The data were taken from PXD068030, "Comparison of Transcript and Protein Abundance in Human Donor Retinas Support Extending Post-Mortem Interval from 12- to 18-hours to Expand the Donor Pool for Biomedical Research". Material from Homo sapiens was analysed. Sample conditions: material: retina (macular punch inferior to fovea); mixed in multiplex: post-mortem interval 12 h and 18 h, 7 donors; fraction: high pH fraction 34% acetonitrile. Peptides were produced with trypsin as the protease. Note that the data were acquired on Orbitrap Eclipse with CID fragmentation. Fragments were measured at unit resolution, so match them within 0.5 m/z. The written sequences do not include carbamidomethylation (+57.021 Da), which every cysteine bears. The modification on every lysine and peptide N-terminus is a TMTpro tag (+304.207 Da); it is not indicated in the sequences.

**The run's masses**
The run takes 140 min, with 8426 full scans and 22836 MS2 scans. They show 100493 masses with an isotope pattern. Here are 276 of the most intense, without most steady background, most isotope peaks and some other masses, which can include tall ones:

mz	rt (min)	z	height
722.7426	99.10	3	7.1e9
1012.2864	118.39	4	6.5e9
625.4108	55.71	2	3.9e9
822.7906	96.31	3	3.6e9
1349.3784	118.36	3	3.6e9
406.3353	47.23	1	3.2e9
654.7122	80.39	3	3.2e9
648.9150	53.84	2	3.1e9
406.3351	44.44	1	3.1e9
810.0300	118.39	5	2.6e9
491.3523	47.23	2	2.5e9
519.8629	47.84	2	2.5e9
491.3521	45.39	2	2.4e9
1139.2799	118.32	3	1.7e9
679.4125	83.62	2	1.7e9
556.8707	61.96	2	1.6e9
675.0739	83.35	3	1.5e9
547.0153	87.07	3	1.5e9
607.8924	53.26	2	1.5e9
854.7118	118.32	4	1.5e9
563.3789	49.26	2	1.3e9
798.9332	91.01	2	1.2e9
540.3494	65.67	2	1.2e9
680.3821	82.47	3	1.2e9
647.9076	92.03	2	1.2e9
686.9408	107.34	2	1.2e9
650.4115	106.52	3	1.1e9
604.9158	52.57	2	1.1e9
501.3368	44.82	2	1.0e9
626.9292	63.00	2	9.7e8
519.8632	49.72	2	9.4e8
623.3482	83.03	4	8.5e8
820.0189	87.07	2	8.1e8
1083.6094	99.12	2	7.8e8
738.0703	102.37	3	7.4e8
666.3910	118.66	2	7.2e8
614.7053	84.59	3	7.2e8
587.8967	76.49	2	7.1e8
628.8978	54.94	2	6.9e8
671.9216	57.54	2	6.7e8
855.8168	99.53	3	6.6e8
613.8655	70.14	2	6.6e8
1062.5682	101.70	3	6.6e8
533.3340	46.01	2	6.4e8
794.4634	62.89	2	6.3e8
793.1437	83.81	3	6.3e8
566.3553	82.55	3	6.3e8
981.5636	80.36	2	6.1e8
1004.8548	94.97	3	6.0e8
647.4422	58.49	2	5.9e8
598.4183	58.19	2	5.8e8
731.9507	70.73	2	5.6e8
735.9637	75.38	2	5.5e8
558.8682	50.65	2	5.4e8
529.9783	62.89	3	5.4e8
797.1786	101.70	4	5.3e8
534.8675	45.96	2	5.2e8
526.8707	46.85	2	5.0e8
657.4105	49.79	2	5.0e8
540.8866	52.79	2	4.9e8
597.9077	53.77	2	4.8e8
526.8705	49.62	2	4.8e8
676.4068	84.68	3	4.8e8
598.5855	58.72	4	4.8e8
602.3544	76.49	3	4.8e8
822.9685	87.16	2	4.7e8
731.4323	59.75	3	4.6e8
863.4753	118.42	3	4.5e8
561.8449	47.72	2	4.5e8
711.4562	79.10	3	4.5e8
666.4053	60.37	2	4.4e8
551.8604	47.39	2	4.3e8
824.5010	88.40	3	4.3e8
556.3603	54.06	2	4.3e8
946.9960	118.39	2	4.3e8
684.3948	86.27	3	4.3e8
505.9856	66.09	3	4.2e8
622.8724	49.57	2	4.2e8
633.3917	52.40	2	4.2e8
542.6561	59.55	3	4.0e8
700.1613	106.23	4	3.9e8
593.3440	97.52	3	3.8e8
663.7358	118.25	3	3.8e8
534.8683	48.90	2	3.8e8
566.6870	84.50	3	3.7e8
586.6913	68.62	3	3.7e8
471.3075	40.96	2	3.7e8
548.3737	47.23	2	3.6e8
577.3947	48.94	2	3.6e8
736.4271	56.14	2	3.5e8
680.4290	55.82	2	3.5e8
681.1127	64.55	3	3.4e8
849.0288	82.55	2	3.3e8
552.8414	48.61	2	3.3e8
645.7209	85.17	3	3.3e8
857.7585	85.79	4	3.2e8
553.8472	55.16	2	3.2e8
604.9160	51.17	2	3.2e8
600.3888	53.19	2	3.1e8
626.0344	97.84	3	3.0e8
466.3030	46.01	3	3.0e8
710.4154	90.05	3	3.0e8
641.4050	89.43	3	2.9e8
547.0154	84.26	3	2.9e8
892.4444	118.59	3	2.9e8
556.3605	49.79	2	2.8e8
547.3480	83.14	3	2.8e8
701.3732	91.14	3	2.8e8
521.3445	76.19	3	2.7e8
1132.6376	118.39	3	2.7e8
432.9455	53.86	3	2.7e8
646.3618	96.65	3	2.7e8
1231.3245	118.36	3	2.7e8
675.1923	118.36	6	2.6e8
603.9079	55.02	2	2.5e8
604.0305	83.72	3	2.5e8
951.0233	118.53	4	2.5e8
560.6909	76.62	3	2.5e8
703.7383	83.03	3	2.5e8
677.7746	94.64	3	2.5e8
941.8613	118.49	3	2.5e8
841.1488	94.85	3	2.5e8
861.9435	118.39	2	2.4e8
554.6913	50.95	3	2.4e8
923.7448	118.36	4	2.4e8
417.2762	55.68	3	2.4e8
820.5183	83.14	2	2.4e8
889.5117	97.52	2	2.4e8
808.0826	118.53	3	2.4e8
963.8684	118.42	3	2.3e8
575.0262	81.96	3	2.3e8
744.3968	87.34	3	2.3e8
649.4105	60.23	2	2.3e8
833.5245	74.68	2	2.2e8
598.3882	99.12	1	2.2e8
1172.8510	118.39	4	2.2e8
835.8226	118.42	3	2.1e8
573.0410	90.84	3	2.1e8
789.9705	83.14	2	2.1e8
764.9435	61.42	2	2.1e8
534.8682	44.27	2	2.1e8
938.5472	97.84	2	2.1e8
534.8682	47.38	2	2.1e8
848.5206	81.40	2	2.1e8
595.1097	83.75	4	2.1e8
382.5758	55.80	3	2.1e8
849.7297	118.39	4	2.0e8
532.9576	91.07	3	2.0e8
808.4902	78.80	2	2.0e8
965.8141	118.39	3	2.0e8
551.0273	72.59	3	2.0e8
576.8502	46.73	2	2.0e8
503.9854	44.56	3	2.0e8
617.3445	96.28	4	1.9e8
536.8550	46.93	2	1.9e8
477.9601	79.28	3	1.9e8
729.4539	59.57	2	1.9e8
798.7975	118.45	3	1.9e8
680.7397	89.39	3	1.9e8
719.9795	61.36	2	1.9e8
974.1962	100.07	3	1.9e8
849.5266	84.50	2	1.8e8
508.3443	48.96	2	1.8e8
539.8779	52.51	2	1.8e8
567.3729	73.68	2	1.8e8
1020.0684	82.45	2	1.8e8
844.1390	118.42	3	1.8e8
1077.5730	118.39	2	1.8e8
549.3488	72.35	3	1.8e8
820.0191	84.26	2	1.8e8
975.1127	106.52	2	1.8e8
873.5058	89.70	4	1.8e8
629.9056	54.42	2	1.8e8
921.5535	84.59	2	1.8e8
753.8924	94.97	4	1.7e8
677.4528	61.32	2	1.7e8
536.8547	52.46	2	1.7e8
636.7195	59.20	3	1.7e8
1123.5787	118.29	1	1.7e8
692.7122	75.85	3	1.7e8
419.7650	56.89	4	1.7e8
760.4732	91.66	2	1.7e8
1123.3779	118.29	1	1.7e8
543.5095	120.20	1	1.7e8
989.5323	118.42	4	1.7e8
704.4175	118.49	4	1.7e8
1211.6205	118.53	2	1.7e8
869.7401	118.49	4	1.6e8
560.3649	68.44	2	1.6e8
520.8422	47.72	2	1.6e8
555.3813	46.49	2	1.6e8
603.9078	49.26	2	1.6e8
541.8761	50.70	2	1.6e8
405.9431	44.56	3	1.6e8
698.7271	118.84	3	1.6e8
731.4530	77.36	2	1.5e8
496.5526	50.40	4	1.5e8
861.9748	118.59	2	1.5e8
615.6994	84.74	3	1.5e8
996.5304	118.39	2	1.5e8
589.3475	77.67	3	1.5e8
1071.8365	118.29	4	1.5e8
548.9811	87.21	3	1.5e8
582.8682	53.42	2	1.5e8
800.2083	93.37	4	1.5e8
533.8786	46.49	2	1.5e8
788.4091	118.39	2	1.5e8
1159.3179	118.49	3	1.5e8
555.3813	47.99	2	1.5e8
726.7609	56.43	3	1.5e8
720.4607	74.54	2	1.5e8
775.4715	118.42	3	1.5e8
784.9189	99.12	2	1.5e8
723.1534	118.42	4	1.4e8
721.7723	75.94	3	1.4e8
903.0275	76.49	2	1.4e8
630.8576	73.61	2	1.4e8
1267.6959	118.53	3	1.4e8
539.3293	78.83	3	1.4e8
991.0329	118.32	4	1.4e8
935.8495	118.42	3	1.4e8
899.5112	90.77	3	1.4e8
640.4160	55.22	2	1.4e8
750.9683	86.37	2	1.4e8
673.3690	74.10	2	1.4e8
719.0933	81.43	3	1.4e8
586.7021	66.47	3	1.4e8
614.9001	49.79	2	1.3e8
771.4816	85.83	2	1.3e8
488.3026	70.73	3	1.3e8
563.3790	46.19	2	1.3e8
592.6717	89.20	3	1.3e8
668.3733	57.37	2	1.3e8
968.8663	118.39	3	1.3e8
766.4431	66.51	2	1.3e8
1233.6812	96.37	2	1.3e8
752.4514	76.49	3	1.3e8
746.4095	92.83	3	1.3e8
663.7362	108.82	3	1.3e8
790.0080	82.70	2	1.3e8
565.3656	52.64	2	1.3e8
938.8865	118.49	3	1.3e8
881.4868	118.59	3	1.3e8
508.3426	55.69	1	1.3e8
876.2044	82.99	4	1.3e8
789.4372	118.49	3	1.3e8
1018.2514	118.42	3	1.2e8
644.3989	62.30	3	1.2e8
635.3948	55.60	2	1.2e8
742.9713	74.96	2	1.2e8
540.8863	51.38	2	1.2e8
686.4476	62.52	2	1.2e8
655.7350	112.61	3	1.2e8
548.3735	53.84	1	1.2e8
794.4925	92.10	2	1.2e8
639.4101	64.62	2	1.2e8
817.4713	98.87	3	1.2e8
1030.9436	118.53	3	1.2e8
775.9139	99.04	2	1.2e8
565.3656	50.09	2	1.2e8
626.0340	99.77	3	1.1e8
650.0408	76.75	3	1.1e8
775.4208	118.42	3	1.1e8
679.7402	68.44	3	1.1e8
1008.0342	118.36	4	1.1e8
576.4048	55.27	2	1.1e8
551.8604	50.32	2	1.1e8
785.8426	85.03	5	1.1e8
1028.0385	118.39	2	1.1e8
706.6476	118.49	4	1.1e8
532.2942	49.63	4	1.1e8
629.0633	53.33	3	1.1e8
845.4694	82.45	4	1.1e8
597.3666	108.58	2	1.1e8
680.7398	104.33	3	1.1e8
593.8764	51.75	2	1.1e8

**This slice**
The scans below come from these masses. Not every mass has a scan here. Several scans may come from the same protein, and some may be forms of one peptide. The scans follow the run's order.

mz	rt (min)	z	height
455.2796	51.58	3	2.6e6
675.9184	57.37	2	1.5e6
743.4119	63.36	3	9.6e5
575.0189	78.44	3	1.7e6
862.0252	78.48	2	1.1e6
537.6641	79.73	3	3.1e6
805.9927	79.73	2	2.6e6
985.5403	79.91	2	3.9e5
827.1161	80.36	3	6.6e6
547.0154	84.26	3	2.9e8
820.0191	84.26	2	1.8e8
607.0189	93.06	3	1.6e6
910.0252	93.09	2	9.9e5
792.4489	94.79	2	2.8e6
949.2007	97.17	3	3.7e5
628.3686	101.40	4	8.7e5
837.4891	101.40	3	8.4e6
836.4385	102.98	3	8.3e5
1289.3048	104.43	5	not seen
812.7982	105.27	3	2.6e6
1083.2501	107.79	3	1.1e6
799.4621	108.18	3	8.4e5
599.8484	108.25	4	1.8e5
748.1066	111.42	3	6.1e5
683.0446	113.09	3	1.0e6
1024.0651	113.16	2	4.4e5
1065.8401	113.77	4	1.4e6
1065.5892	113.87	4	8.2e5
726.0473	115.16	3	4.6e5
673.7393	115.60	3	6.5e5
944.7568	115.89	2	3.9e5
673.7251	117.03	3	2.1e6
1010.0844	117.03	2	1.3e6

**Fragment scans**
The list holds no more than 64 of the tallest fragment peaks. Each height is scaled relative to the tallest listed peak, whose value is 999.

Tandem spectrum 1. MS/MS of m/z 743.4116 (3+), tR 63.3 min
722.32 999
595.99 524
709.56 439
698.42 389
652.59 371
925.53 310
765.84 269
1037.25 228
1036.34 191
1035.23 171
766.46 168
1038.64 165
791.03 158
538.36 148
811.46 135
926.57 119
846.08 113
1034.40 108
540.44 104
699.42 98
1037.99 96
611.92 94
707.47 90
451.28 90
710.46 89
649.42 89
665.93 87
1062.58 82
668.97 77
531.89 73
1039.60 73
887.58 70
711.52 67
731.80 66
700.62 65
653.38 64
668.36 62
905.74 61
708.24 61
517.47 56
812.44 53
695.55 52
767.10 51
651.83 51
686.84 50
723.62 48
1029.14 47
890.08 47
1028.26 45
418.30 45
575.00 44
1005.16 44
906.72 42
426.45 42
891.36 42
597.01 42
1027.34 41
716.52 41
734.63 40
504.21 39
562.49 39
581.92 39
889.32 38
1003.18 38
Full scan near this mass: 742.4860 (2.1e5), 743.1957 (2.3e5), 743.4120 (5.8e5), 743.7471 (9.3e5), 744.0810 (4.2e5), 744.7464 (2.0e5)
Annotated peaks: 451.28: y1 | 538.36: y2 | 698.42: y3 | 811.46: y4 | 1038.64: y6 | 418.30: b1 | 1062.58: b6 | 531.89: b6++ | 595.99: b7++ | 709.56: b9++ | 765.84: b10++ | 846.08: b11++ | 652.59: y8++ or b8++ | 925.53: y5 or b5 | 699.42: y3 isotope | 812.44: y4 isotope | 1039.60: y6 isotope
ID: IALYCHQLNICSK (99%)
From: Catenin alpha-2 (CTNNA2, P26232) (or a close relative)

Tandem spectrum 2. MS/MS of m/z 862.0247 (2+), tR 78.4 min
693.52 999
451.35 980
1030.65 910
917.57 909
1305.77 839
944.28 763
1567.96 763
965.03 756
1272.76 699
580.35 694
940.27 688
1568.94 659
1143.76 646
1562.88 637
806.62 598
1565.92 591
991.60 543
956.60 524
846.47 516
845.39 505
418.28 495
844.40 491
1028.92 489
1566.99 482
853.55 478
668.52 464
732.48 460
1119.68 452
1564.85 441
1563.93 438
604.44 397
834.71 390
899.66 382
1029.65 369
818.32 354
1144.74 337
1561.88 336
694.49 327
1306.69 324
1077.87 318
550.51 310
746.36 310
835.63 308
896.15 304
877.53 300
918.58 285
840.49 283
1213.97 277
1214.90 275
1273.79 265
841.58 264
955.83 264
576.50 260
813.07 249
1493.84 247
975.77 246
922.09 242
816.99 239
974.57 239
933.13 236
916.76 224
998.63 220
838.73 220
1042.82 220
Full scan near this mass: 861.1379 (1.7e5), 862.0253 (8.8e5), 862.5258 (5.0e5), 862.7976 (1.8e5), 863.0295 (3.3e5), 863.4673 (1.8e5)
Annotated peaks: 451.35: y1 | 580.35: y2 | 693.52: y3 | 806.62: y4 | 877.53: y5 | 991.60: y6 | 1119.68: y7 | 1305.77: y8 | 418.28: b1 | 604.44: b2 | 732.48: b3 | 846.47: b4 | 917.57: b5 | 1030.65: b6 | 1143.76: b7 | 1272.76: b8 | 974.57: y6-NH3 | 576.50: a2 | 694.49: y3 isotope | 918.58: b5 isotope | 1144.74: b7 isotope | 1273.79: b8 isotope | 1306.69: y8 isotope
ID: LWQNALLEK (99%)
From: Protein Aster-A (GRAMD1A, Q96CP6) (or a close relative)

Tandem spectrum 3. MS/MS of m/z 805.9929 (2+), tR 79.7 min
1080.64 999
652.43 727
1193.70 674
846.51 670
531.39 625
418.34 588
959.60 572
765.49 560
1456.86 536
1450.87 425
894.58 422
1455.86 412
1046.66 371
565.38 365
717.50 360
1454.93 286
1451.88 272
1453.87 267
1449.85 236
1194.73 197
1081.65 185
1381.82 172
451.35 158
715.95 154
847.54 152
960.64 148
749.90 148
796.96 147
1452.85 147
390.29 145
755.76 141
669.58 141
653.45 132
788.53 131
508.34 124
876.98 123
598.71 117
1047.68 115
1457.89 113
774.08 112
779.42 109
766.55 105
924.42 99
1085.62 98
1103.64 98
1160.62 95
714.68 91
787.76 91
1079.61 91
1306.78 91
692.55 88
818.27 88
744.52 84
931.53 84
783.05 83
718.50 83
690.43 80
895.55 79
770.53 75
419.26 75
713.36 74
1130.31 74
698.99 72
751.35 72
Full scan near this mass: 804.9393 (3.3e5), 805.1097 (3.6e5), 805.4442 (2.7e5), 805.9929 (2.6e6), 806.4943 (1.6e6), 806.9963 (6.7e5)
Annotated peaks: 451.35: y1 | 508.34: y2 | 565.38: y3 | 652.43: y4 | 765.49: y5 | 894.58: y6 | 1080.64: y7 | 1193.70: y8 | 418.34: b1 | 531.39: b2 | 717.50: b3 | 846.51: b4 | 959.60: b5 | 1046.66: b6 | 1103.64: b7 | 1160.62: b8 | 1085.62: b7-H2O | 390.29: a1 | 796.96: p-H2O++ | 419.26: b1 isotope | 653.45: y4 isotope | 718.50: b3 isotope | 766.55: y5 isotope | 847.54: b4 isotope | 895.55: y6 isotope | 960.64: b5 isotope | 1047.68: b6 isotope | 1081.65: y7 isotope | 1194.73: y8 isotope
ID: LIWEISGGK (99%)
From: Zinc finger CCCH domain-containing protein 11A (ZC3H11A, O75152)

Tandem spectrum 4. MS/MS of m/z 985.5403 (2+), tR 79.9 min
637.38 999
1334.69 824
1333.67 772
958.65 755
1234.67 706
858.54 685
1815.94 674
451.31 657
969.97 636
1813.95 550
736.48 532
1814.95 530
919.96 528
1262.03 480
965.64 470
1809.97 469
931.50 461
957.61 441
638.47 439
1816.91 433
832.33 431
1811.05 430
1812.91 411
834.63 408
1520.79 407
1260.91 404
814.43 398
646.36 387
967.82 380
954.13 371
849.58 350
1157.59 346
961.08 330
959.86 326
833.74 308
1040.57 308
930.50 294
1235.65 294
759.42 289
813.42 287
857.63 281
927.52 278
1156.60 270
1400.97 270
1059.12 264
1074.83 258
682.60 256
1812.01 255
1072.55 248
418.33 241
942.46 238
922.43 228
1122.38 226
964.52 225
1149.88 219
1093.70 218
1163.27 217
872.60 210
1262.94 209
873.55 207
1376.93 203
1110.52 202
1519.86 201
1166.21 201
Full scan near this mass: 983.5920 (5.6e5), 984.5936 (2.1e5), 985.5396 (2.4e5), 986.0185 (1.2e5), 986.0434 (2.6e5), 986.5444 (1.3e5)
Annotated peaks: 451.31: y1 | 637.38: y2 | 736.48: y3 | 849.58: y4 | 1156.60: y7 | 1376.93: y9 | 814.43: b5 | 1234.67: b9 | 1333.67: b10 | 1519.86: b11 | 930.50: a7 | 638.47: y2 isotope | 1235.65: b9 isotope
ID: SAMGYGSYLVWK (99%)
From: Translocator protein (TSPO, P30536)

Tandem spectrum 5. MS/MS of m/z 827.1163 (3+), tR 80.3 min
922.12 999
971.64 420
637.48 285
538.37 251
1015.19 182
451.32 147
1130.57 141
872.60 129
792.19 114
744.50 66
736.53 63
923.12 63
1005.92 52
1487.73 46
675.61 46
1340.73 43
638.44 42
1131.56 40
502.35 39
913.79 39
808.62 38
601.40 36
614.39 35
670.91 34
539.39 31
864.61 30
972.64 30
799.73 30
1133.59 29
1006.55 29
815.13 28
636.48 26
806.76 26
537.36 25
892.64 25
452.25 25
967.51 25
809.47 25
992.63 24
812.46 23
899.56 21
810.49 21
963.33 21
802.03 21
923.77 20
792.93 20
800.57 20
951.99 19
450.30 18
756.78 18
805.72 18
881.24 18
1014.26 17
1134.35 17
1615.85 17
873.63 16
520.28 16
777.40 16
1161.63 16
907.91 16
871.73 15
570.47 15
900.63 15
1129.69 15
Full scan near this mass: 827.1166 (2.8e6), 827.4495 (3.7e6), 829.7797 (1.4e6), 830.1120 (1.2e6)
Annotated peaks: 451.32: y1 | 538.37: y2 | 637.48: y3 | 736.53: y4 | 864.61: y5 | 992.63: y6 | 675.61: y9++ | 967.51: b5 | 1130.57: b6 | 614.39: b7++ | 1340.73: b8 | 670.91: b8++ | 1487.73: b9 | 744.50: b9++ | 1615.85: b10 | 808.62: b10++ | 872.60: b11++ | 922.12: b12++ | 971.64: b13++ | 1015.19: b14++ | 452.25: y1 isotope | 539.39: y2 isotope | 638.44: y3 isotope | 1131.56: b6 isotope
ID: LCQTCYPLFQQVVSK (99%)
From: Osteopetrosis-associated transmembrane protein 1 (OSTM1, Q86WC4)

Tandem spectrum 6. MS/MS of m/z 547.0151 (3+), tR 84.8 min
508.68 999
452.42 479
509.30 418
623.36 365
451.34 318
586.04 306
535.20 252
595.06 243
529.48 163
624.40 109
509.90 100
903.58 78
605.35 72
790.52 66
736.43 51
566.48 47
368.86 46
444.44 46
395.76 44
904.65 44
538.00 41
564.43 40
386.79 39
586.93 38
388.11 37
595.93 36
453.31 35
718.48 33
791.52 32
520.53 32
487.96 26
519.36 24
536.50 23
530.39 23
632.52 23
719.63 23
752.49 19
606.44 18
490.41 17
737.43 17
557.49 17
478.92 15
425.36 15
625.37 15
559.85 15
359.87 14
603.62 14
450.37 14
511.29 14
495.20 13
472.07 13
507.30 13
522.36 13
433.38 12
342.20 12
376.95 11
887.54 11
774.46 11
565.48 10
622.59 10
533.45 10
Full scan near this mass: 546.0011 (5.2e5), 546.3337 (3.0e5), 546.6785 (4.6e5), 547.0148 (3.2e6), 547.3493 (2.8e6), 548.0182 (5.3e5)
Annotated peaks: 451.34: y1 | 623.36: y3 | 736.43: y4 | 368.86: y4++ | 519.36: b2 | 632.52: b3 | 790.52: b5 | 395.76: b5++ | 903.58: b6 | 452.42: b6++ | 508.68: b7++ | 566.48: b8++ | 595.06: b9++ | 605.35: y3-H2O | 718.48: y4-H2O | 386.79: b5-H2O++ | 586.04: b9-H2O++ | 606.44: y3-H2O isotope | 624.40: y3 isotope | 737.43: y4 isotope | 791.52: b5 isotope | 904.65: b6 isotope
ID: LTLSALLDGK (90%)
From: Non-selective voltage-gated ion channel VDAC1 (VDAC1, P21796) (or a close relative)

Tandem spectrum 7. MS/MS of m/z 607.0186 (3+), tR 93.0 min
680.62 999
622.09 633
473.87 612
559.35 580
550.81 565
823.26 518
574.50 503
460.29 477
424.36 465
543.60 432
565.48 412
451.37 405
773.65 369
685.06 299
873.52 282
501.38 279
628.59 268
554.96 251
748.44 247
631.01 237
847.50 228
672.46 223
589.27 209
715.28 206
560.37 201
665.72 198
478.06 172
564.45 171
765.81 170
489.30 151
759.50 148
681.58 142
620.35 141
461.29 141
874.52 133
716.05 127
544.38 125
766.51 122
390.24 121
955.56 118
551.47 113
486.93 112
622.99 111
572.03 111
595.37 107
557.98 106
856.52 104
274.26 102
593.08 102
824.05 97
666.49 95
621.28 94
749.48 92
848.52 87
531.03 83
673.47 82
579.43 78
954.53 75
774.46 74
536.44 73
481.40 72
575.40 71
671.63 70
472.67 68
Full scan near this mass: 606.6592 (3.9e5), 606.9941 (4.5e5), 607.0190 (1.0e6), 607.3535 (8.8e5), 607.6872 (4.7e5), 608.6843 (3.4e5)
Annotated peaks: 274.26: y2 | 460.29: y3 | 559.35: y4 | 672.46: y5 | 759.50: y6 | 873.52: y7 | 486.93: y8++ | 536.44: y9++ | 748.44: b4 | 847.50: b5 | 473.87: b6++ | 531.03: b7++ | 574.50: b8++ | 631.01: b9++ | 680.62: b10++ | 773.65: b11++ | 823.26: b12++ | 856.52: y7-NH3 | 954.53: y8-H2O | 955.56: y8-NH3 | 565.48: b8-H2O++ | 622.09: b9-H2O++ | 671.63: b10-H2O++ | 461.29: y3 isotope | 560.37: y4 isotope | 673.47: y5 isotope | 749.48: b4 isotope | 848.52: b5 isotope | 874.52: y7 isotope
ID: NLSEVVNSIVWVR (99%)
From: Cytoplasmic dynein 2 heavy chain 1 (DYNC2H1, Q8NCM8)

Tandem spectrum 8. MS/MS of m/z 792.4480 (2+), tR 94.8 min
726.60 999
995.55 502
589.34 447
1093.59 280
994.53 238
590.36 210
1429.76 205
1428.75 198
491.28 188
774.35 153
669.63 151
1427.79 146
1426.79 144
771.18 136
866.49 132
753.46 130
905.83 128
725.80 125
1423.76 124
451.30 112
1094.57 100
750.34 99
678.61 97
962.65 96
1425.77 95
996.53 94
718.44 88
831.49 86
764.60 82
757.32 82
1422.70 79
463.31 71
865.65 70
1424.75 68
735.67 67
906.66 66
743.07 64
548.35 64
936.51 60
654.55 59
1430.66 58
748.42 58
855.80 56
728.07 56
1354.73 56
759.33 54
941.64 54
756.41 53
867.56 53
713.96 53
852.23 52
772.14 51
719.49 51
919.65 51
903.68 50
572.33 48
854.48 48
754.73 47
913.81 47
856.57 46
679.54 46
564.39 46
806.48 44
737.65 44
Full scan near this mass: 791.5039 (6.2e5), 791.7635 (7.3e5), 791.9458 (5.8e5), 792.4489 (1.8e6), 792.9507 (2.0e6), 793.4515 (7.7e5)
Annotated peaks: 589.34: y5 | 718.44: y6 | 831.49: y7 | 994.53: y8 | 1093.59: y9 | 491.28: b1 | 590.36: b2 | 753.46: b3 | 866.49: b4 | 995.55: b5 | 463.31: a1 | 719.49: y6 isotope | 867.56: b4 isotope | 996.53: b5 isotope | 1094.57: y9 isotope
ID: WVYLEPIFGR (99%)
From: Cytoplasmic dynein 2 heavy chain 1 (DYNC2H1, Q8NCM8)

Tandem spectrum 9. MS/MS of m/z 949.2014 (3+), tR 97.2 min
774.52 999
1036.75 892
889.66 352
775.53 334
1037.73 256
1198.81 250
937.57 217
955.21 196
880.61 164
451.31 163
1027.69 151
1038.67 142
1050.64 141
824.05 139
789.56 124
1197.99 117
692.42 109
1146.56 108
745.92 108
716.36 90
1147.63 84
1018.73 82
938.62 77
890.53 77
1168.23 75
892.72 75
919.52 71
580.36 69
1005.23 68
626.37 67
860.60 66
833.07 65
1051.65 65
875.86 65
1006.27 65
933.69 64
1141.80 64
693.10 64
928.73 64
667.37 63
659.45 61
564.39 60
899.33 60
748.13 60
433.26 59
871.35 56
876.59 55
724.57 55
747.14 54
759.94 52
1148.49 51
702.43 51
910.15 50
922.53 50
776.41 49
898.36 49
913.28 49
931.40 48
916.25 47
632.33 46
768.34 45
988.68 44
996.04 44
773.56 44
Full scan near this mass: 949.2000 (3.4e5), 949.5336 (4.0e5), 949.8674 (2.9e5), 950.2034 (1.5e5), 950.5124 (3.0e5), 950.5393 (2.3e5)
Annotated peaks: 451.31: y1 | 564.39: y2 | 774.52: y4 | 937.57: y5 | 1050.64: y6 | 580.36: b2 | 667.37: b3 | 1146.56: b8 | 955.21: b16++ | 1036.75: b17++ | 659.45: y3-H2O | 745.92: b12-H2O++ | 789.56: b13-H2O++ | 889.66: b15-H2O++ | 1027.69: b17-H2O++ | 1197.99: b20++ or y20-H2O++ | 775.53: y4 isotope | 938.62: y5 isotope | 1051.65: y6 isotope | 1147.63: b8 isotope
ID: QFSGPDPLSSTSSSLLYPLIK (99%)
From: Bone morphogenetic protein receptor type-2 (BMPR2, Q13873)

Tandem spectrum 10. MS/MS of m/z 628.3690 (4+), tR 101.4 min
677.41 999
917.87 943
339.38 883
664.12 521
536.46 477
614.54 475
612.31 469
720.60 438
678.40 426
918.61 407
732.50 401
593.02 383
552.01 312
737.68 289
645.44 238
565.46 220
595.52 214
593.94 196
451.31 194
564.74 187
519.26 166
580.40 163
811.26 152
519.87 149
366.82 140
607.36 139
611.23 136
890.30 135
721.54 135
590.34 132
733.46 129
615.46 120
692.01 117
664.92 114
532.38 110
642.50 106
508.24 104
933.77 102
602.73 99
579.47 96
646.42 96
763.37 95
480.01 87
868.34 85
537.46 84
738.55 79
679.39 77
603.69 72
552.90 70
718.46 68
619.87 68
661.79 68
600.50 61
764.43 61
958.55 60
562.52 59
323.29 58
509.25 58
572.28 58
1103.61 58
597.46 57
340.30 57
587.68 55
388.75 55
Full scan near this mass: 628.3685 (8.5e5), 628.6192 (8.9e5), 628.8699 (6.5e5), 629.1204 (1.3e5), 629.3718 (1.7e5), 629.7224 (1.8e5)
Annotated peaks: 451.31: y1 | 580.40: y2 | 677.41: y3 | 339.38: y3++ | 388.75: y4++ | 593.02: y7++ | 642.50: y8++ | 692.01: y9++ | 720.60: y10++ | 890.30: y13++ | 933.77: y14++ | 532.38: b2 | 645.44: b3 | 732.50: b4 | 958.55: b6 | 536.46: b7++ | 564.74: b8++ | 614.54: b9++ | 664.12: b10++ | 737.68: b11++ | 811.26: b12++ | 868.34: b13++ | 917.87: b14++ | 646.42: b3 isotope | 678.40: y3 isotope | 733.46: b4 isotope
ID: NLISPELGVVFFNVPEK (99%)
From: Microtubule-associated protein 1A (MAP1A, P78559)

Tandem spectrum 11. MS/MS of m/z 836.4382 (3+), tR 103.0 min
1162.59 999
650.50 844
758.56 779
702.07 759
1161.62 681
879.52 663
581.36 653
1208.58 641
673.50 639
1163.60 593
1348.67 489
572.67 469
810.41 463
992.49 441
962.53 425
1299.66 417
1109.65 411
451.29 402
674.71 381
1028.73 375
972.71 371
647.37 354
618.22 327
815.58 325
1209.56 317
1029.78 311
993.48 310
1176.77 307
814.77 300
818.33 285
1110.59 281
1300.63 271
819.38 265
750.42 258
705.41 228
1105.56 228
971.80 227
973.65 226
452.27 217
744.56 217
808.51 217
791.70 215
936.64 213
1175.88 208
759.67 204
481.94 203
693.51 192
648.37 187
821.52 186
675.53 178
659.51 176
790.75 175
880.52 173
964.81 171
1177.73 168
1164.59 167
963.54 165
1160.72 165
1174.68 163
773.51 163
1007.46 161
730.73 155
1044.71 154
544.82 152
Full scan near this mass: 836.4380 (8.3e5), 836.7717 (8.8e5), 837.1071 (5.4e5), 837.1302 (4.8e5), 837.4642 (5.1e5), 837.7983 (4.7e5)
Annotated peaks: 750.42: y7 | 992.49: y9 | 1105.56: y10 | 1162.59: y11 | 1299.66: y12 | 650.50: y12++ | 773.51: y14++ | 1044.71: y18++ | 647.37: b3 | 962.53: b5 | 1208.58: b7 | 673.50: b8++ | 702.07: b9++ | 758.56: b10++ | 814.77: b11++ | 936.64: b13++ | 1028.73: b15++ | 879.52: y8 or b12++ | 648.37: b3 isotope | 963.54: b5 isotope | 993.48: y9 isotope | 1163.60: y11 isotope | 1209.56: b7 isotope | 1300.63: y12 isotope
ID: DVQWEFVHGLLENAIYGGR (99%)
From: Cytoplasmic dynein 2 heavy chain 1 (DYNC2H1, Q8NCM8)

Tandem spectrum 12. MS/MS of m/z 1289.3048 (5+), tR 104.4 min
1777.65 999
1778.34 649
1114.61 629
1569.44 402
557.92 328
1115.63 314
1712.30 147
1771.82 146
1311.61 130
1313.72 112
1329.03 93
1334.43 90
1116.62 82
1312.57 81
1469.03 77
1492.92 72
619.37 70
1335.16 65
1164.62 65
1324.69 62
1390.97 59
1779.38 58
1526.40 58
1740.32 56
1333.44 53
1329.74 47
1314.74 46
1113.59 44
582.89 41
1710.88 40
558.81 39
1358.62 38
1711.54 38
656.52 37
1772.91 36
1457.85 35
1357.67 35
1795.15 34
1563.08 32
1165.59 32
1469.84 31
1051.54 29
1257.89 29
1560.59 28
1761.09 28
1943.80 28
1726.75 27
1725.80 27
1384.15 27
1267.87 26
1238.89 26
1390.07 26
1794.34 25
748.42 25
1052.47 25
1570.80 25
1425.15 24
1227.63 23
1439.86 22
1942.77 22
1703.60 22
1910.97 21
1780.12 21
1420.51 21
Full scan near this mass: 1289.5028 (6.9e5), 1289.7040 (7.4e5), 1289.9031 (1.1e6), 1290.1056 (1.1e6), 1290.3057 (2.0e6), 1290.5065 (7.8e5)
Annotated peaks: no ion series assigned
ID: no confident match

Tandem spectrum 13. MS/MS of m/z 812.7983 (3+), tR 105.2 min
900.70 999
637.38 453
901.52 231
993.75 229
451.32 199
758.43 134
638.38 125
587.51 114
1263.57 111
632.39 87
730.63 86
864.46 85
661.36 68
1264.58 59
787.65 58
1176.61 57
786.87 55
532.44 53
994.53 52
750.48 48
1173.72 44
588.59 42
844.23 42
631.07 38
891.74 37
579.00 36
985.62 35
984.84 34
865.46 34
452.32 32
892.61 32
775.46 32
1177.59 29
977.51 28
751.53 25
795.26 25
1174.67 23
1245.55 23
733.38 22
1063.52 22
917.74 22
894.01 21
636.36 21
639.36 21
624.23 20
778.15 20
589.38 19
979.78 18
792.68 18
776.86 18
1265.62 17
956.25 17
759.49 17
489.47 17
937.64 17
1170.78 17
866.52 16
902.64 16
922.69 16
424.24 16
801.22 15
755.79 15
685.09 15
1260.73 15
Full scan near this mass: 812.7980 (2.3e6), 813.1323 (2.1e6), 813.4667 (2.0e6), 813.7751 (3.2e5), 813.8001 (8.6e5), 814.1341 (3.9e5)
Annotated peaks: 451.32: y1 | 637.38: y2 | 750.48: y3 | 864.46: y4 | 977.51: y5 | 1173.72: y7 | 587.51: y7++ | 1260.73: y8 | 631.07: y8++ | 733.38: b3 | 1063.52: b6 | 1176.61: b7 | 1263.57: b8 | 632.39: b8++ | 730.63: b10++ | 900.70: b13++ | 993.75: b14++ | 452.32: y1 isotope | 638.38: y2 isotope | 751.53: y3 isotope | 865.46: y4 isotope | 1174.67: y7 isotope | 1177.59: b7 isotope | 1264.58: b8 isotope
ID: EIWSNELSPVLNLWK (99%)
From: Cytoplasmic dynein 2 heavy chain 1 (DYNC2H1, Q8NCM8)

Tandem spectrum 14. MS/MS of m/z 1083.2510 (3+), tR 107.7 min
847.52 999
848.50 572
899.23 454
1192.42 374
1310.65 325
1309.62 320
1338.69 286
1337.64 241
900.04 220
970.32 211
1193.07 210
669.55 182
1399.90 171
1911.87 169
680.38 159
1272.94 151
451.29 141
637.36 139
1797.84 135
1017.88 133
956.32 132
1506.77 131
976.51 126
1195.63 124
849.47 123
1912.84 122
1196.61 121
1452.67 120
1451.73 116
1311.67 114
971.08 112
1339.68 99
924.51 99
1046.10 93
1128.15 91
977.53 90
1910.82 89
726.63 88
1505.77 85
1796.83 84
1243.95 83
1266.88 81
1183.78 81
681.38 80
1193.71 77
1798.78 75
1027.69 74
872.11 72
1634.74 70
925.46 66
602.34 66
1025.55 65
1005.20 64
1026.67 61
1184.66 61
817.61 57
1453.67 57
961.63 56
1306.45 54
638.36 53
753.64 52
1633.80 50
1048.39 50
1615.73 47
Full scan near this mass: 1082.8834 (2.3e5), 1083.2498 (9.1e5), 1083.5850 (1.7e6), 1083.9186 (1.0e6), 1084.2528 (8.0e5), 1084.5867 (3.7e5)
Annotated peaks: 451.29: y1 | 637.36: y2 | 847.52: y4 | 976.51: y5 | 1337.64: y8 | 669.55: y8++ | 1451.73: y9 | 726.63: y9++ | 872.11: y11++ | 970.32: y13++ | 680.38: b3 | 924.51: b5 | 1025.55: b6 | 1195.63: b8 | 1309.62: b9 | 1505.77: b11 | 753.64: b11++ | 1633.80: b12 | 817.61: b12++ | 1796.83: b13 | 899.23: b13++ | 1910.82: b14 | 956.32: b14++ | 1306.45: b20++ | 1192.42: b18-H2O++ | 638.36: y2 isotope | 681.38: b3 isotope | 848.50: y4 isotope | 925.46: b5 isotope | 977.53: y5 isotope | 1310.65: b9 isotope | 1452.67: y9 isotope
ID: VFEPFTGLNPVQYNPYTEPLWK (99%)
From: Cytoplasmic dynein 2 heavy chain 1 (DYNC2H1, Q8NCM8)

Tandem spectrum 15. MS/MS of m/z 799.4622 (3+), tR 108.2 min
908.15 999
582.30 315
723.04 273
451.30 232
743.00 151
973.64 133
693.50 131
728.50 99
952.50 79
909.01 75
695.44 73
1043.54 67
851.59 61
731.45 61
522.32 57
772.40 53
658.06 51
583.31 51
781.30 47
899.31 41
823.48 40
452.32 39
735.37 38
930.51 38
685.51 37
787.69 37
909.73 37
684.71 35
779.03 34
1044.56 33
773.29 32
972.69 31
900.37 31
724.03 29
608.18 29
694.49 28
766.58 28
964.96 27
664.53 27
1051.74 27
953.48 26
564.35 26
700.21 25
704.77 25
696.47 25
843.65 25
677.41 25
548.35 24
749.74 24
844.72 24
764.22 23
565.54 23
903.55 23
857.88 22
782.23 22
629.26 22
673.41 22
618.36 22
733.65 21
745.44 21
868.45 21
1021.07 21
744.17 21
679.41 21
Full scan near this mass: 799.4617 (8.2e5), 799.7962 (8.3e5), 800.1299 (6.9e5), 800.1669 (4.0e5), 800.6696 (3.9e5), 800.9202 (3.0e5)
Annotated peaks: 451.30: y1 | 582.30: y2 | 695.44: y3 | 823.48: y4 | 952.50: y5 | 618.36: b3 | 731.45: b4 | 930.51: b6 | 1043.54: b7 | 723.04: b11++ | 908.15: b14++ | 973.64: b15++ | 452.32: y1 isotope | 696.47: y3 isotope | 953.48: y5 isotope | 1044.56: b7 isotope
ID: EALIAQISTNVEQLMK (99%)
From: IQ calmodulin-binding motif-containing protein 1 (IQCB1, Q15051)

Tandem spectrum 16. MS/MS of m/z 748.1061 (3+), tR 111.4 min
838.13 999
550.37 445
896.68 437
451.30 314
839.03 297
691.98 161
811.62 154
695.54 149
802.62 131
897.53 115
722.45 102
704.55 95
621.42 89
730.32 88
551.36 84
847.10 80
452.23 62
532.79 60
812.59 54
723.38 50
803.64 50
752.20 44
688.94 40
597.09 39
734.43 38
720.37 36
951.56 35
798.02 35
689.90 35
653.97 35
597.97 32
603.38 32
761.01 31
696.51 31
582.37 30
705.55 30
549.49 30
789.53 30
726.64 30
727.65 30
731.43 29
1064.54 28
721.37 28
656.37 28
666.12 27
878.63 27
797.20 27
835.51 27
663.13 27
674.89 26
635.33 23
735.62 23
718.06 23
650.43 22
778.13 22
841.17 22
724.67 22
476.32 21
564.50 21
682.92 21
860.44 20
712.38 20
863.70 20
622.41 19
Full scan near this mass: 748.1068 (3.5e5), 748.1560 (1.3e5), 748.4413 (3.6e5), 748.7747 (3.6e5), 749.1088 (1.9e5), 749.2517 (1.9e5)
Annotated peaks: 451.30: y1 | 550.37: y2 | 621.42: y3 | 722.45: y4 | 835.51: y5 | 650.43: b3 | 951.56: b6 | 1064.54: b7 | 704.55: b10++ | 811.62: b12++ | 847.10: b13++ | 896.68: b14++ | 603.38: y3-H2O | 695.54: b10-H2O++ | 802.62: b12-H2O++ | 838.13: b13-H2O++ | 452.23: y1 isotope | 551.36: y2 isotope | 723.38: y4 isotope
ID: VMDMGLLELTITAVK (99%)
From: Autophagy-related protein 2 homolog B (ATG2B, Q96BY7)

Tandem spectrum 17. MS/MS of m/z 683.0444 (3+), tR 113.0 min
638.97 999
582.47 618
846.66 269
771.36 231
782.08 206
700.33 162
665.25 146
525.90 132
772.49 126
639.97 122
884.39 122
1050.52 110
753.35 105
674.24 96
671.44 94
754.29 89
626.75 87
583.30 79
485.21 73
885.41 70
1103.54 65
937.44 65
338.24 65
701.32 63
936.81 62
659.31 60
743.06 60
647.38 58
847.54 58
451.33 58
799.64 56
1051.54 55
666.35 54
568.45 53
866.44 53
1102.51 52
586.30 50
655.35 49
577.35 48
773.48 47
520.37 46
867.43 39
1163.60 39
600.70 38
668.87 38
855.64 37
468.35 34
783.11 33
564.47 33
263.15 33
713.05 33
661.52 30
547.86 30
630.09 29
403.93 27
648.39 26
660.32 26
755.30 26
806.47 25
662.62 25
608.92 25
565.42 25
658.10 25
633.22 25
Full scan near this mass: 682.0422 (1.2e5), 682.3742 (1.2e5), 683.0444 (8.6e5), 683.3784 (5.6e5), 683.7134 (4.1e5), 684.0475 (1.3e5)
Annotated peaks: 338.24: y2 | 485.21: y3 | 586.30: y4 | 700.33: y5 | 771.36: y6 | 884.39: y7 | 806.47: b4 | 1050.52: b6 | 525.90: b6++ | 1163.60: b7 | 582.47: b7++ | 638.97: b8++ | 674.24: b9++ | 782.08: b11++ | 753.35: y6-H2O | 866.44: y7-H2O | 665.25: b9-H2O++ | 846.66: b12-H2O++ | 701.32: y5 isotope | 772.49: y6 isotope | 885.41: y7 isotope | 1051.54: b6 isotope
ID: ILQFEDILANTFYR (99%)
From: Sorting nexin-25 (SNX25, Q9H3E2)

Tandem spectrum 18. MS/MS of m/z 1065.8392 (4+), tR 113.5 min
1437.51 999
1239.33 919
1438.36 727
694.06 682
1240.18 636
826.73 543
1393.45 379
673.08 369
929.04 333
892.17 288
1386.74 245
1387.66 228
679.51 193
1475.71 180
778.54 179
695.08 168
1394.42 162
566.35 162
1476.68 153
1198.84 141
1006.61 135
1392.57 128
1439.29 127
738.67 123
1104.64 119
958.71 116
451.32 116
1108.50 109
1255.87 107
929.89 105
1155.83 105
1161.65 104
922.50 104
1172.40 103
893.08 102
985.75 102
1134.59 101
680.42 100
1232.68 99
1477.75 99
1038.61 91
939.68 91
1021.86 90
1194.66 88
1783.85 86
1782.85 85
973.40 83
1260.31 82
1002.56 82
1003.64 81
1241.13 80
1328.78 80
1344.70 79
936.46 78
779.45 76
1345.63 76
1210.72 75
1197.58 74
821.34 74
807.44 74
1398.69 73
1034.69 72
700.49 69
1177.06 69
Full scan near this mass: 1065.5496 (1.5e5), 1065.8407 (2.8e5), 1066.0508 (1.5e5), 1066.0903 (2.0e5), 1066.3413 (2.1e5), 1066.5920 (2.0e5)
Annotated peaks: 451.32: y1 | 566.35: y2 | 679.51: y3 | 778.54: y4 | 1386.74: y10 | 694.06: y10++ | 1782.85: y14 | 892.17: y14++ | 1108.50: y15++ | 1172.40: y16++ | 929.04: y20+++ | 1021.86: y22+++ | 807.44: b4 | 922.50: b5 | 1197.58: b7 | 1344.70: b8 | 673.08: b8++ | 1475.71: b9 | 1239.33: b15++ | 1437.51: b19++ | 680.42: y3 isotope | 779.45: y4 isotope | 1345.63: b8 isotope | 1387.66: y10 isotope | 1476.68: b9 isotope | 1783.85: y14 isotope
ID: EFLLDFQFMPACIQKPEGLPPISDVVLDK as its M+1 isotope (98%)
From: Eukaryotic translation initiation factor 4 gamma 3 (EIF4G3, O43432)

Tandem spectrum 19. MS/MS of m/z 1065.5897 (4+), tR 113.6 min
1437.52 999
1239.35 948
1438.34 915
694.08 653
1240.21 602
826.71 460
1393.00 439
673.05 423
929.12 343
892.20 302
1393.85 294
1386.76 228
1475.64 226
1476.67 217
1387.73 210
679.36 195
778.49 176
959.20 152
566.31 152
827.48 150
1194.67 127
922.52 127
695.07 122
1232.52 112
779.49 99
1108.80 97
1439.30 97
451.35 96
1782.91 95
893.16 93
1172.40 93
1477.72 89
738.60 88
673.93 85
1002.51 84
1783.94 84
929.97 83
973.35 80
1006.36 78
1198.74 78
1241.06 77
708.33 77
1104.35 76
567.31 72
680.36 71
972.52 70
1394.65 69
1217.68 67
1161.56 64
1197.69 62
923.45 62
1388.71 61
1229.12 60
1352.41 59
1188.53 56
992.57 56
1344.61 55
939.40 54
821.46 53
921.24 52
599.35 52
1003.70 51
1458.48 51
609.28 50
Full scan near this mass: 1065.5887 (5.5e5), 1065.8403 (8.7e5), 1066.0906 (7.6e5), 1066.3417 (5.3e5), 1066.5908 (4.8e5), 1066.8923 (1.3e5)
Annotated peaks: 451.35: y1 | 566.31: y2 | 679.36: y3 | 778.49: y4 | 992.57: y6 | 1386.76: y10 | 694.08: y10++ | 1782.91: y14 | 892.20: y14++ | 1172.40: y16++ | 1393.00: y20++ | 929.12: y20+++ | 1458.48: y21++ | 972.52: y21+++ | 922.52: b5 | 1197.69: b7 | 599.35: b7++ | 1344.61: b8 | 673.05: b8++ | 1475.64: b9 | 1239.35: b15++ | 1352.41: b17++ | 1437.52: b19++ | 567.31: y2 isotope | 680.36: y3 isotope | 779.49: y4 isotope | 923.45: b5 isotope | 1387.73: y10 isotope | 1476.67: b9 isotope | 1783.94: y14 isotope
ID: EFLLDFQFMPACIQKPEGLPPISDVVLDK (99%)
From: Eukaryotic translation initiation factor 4 gamma 3 (EIF4G3, O43432)

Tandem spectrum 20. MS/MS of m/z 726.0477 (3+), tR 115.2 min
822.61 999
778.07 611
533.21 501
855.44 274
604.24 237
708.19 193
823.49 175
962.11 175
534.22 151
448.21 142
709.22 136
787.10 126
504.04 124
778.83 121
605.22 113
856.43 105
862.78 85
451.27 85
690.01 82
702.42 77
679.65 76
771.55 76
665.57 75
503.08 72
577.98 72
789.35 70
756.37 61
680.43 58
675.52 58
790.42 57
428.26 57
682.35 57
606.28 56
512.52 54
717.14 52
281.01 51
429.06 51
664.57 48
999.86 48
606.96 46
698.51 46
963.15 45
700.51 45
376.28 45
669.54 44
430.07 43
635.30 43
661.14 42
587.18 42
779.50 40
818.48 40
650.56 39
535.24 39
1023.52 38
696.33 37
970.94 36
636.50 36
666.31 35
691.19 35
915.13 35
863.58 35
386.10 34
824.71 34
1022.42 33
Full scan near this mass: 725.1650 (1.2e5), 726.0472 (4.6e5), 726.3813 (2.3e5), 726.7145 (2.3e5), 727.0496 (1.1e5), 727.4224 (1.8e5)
Annotated peaks: 533.21: y5 | 604.24: y6 | 818.48: y8 | 1022.42: y10 | 376.28: b1 | 756.37: b4 | 855.44: b5 | 1023.52: b7 | 787.10: b12++ | 822.61: b13++ | 778.07: b12-H2O++ | 962.11: b16-H2O++ | 534.22: y5 isotope | 605.22: y6 isotope | 856.43: b5 isotope
ID: APPWVPAMGFTLAPSLGC (90%)
From: Translocator protein (TSPO, P30536)

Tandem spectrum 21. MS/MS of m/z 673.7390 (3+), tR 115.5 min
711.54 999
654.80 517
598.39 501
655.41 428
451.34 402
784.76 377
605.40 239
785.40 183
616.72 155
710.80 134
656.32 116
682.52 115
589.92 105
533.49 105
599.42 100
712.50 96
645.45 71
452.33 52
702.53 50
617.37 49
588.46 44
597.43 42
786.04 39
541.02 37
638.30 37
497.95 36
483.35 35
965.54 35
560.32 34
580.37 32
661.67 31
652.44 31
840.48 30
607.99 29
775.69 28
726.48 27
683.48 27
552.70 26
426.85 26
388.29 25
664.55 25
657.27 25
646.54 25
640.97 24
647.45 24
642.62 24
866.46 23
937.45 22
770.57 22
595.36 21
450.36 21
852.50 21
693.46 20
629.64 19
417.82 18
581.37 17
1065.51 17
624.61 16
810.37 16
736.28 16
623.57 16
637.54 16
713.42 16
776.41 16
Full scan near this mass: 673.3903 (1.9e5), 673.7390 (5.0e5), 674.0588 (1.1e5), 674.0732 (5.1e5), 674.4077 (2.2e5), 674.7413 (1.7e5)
Annotated peaks: 451.34: y1 | 598.39: y2 | 640.97: y8++ | 652.44: b3 | 852.50: b5 | 965.54: b6 | 483.35: b6++ | 541.02: b7++ | 605.40: b8++ | 654.80: b9++ | 784.76: b11++ | 580.37: y2-H2O | 711.54: y3 or b10++ | 452.33: y1 isotope | 599.42: y2 isotope
ID: ALYSILDEVIFK (99%)
From: IQ calmodulin-binding motif-containing protein 1 (IQCB1, Q15051)

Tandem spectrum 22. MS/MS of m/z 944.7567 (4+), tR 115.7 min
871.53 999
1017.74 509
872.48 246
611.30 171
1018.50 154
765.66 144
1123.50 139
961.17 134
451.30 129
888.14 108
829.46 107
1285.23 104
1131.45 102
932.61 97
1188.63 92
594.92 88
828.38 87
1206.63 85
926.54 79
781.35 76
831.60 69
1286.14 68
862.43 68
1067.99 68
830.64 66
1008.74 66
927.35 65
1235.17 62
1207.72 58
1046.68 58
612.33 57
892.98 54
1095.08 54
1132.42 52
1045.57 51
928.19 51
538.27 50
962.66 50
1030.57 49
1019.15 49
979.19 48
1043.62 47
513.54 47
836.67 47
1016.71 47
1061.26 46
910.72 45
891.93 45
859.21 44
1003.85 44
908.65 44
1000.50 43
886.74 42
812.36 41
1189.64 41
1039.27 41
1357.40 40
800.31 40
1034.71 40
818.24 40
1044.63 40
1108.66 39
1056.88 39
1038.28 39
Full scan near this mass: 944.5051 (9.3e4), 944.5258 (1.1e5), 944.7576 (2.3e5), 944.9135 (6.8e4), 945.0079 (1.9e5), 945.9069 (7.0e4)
Annotated peaks: 451.30: y1 | 611.30: y2 | 781.35: y4 | 871.53: y12++ | 1095.08: y16++ | 1123.50: y17++ | 1285.23: y20++ | 829.46: b5 | 1043.62: b7 | 1206.63: b8 | 765.66: b11++ | 932.61: b14++ | 961.17: b15++ | 1017.74: b16++ | 1188.63: b8-H2O | 612.33: y2 isotope | 830.64: b5 isotope | 1044.63: b7 isotope | 1207.72: b8 isotope
ID: AQILVLTYPLIGNYGIPPDEMDEFGLCK as its M+1 isotope (90%)
From: Multifunctional protein CAD (CAD, P27708)

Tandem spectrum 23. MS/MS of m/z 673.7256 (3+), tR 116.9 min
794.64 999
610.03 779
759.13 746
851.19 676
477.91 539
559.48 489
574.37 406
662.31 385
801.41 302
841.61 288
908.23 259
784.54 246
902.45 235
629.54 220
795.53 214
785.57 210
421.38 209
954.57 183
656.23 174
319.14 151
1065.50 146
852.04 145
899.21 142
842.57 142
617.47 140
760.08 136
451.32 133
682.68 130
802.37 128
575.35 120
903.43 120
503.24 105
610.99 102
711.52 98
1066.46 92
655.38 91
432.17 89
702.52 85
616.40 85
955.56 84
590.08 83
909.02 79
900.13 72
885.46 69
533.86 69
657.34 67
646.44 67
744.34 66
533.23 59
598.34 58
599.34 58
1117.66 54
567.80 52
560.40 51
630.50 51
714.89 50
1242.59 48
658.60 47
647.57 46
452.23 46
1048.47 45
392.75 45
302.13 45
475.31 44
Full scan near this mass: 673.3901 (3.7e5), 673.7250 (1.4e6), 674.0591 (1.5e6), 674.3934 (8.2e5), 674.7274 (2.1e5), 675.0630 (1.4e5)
Annotated peaks: 319.14: y2 | 432.17: y3 | 503.24: y4 | 616.40: y5 | 744.34: y6 | 801.41: y7 | 902.45: y8 | 1065.50: y9 | 475.31: b2 | 574.37: b3 | 784.54: b5 | 841.61: b6 | 421.38: b6++ | 954.57: b7 | 477.91: b7++ | 1117.66: b8 | 559.48: b8++ | 610.03: b9++ | 702.52: b11++ | 759.13: b12++ | 794.64: b13++ | 851.19: b14++ | 908.23: b15++ | 302.13: y2-NH3 | 598.34: y5-H2O | 885.46: y8-NH3 | 1048.47: y9-NH3 | 629.54: b10-H2O++ | 899.21: b15-H2O++ | 575.35: b3 isotope | 802.37: y7 isotope | 842.57: b6 isotope | 903.43: y8 isotope | 955.56: b7 isotope | 1066.46: y9 isotope
ID: AVVPLGLYTGQLALNW (99%)
From: Translocator protein (TSPO, P30536)

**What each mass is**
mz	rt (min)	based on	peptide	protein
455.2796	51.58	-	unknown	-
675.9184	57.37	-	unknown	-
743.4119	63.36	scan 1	IALYCHQLNICSK	CTNNA2 (or a close relative)
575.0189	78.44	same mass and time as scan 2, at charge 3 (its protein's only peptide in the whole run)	LWQNALLEK	GRAMD1A (or a close relative) (rests on one peptide)
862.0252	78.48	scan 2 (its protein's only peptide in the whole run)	LWQNALLEK	GRAMD1A (or a close relative) (rests on one peptide)
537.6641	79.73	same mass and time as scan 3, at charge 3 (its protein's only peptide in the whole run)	LIWEISGGK	ZC3H11A (rests on one peptide)
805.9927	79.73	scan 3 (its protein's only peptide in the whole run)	LIWEISGGK	ZC3H11A (rests on one peptide)
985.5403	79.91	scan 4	SAMGYGSYLVWK	TSPO
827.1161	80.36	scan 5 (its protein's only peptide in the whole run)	LCQTCYPLFQQVVSK	OSTM1 (rests on one peptide)
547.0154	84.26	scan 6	LTLSALLDGK	VDAC1 (or a close relative)
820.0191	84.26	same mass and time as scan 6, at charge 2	LTLSALLDGK	VDAC1 (or a close relative)
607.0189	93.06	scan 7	NLSEVVNSIVWVR	DYNC2H1
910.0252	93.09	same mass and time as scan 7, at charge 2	NLSEVVNSIVWVR	DYNC2H1
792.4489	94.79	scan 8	WVYLEPIFGR	DYNC2H1
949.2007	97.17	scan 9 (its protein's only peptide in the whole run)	QFSGPDPLSSTSSSLLYPLIK	BMPR2 (rests on one peptide)
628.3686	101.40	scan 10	NLISPELGVVFFNVPEK	MAP1A
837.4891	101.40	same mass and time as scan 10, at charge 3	NLISPELGVVFFNVPEK	MAP1A
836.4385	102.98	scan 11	DVQWEFVHGLLENAIYGGR	DYNC2H1
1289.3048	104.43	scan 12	unknown	-
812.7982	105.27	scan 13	EIWSNELSPVLNLWK	DYNC2H1
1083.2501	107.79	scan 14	VFEPFTGLNPVQYNPYTEPLWK	DYNC2H1
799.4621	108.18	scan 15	EALIAQISTNVEQLMK	IQCB1
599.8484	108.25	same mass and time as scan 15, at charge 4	EALIAQISTNVEQLMK	IQCB1
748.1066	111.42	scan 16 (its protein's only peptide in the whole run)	VMDMGLLELTITAVK	ATG2B (rests on one peptide)
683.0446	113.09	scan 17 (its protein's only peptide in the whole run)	ILQFEDILANTFYR	SNX25 (rests on one peptide)
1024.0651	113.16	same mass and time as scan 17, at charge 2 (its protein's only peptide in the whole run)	ILQFEDILANTFYR	SNX25 (rests on one peptide)
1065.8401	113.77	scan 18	EFLLDFQFMPACIQKPEGLPPISDVVLDK as its M+1 isotope	EIF4G3
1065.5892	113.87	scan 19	EFLLDFQFMPACIQKPEGLPPISDVVLDK	EIF4G3
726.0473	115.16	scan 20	APPWVPAMGFTLAPSLGC	TSPO
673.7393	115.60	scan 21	ALYSILDEVIFK	IQCB1
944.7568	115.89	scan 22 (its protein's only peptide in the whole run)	AQILVLTYPLIGNYGIPPDEMDEFGLCK as its M+1 isotope	CAD (rests on one peptide)
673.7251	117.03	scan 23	AVVPLGLYTGQLALNW	TSPO
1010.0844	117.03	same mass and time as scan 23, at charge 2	AVVPLGLYTGQLALNW	TSPO

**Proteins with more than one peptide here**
- Scans 4, 20 and 23: 3 peptides of Translocator protein (TSPO, P30536). These scans cover residues 2-19, 58-69 and 78-93 of its 169 residues.
- Scans 7, 8, 11, 13 and 14: 5 peptides of Cytoplasmic dynein 2 heavy chain 1 (DYNC2H1, Q8NCM8). These scans cover residues 361-382, 478-490, 1349-1358, 3912-3930 and 4034-4048 of its 4307 residues.
- Scans 15 and 21: 2 peptides of IQ calmodulin-binding motif-containing protein 1 (IQCB1, Q15051). These scans cover residues 206-217 and 508-523 of its 598 residues.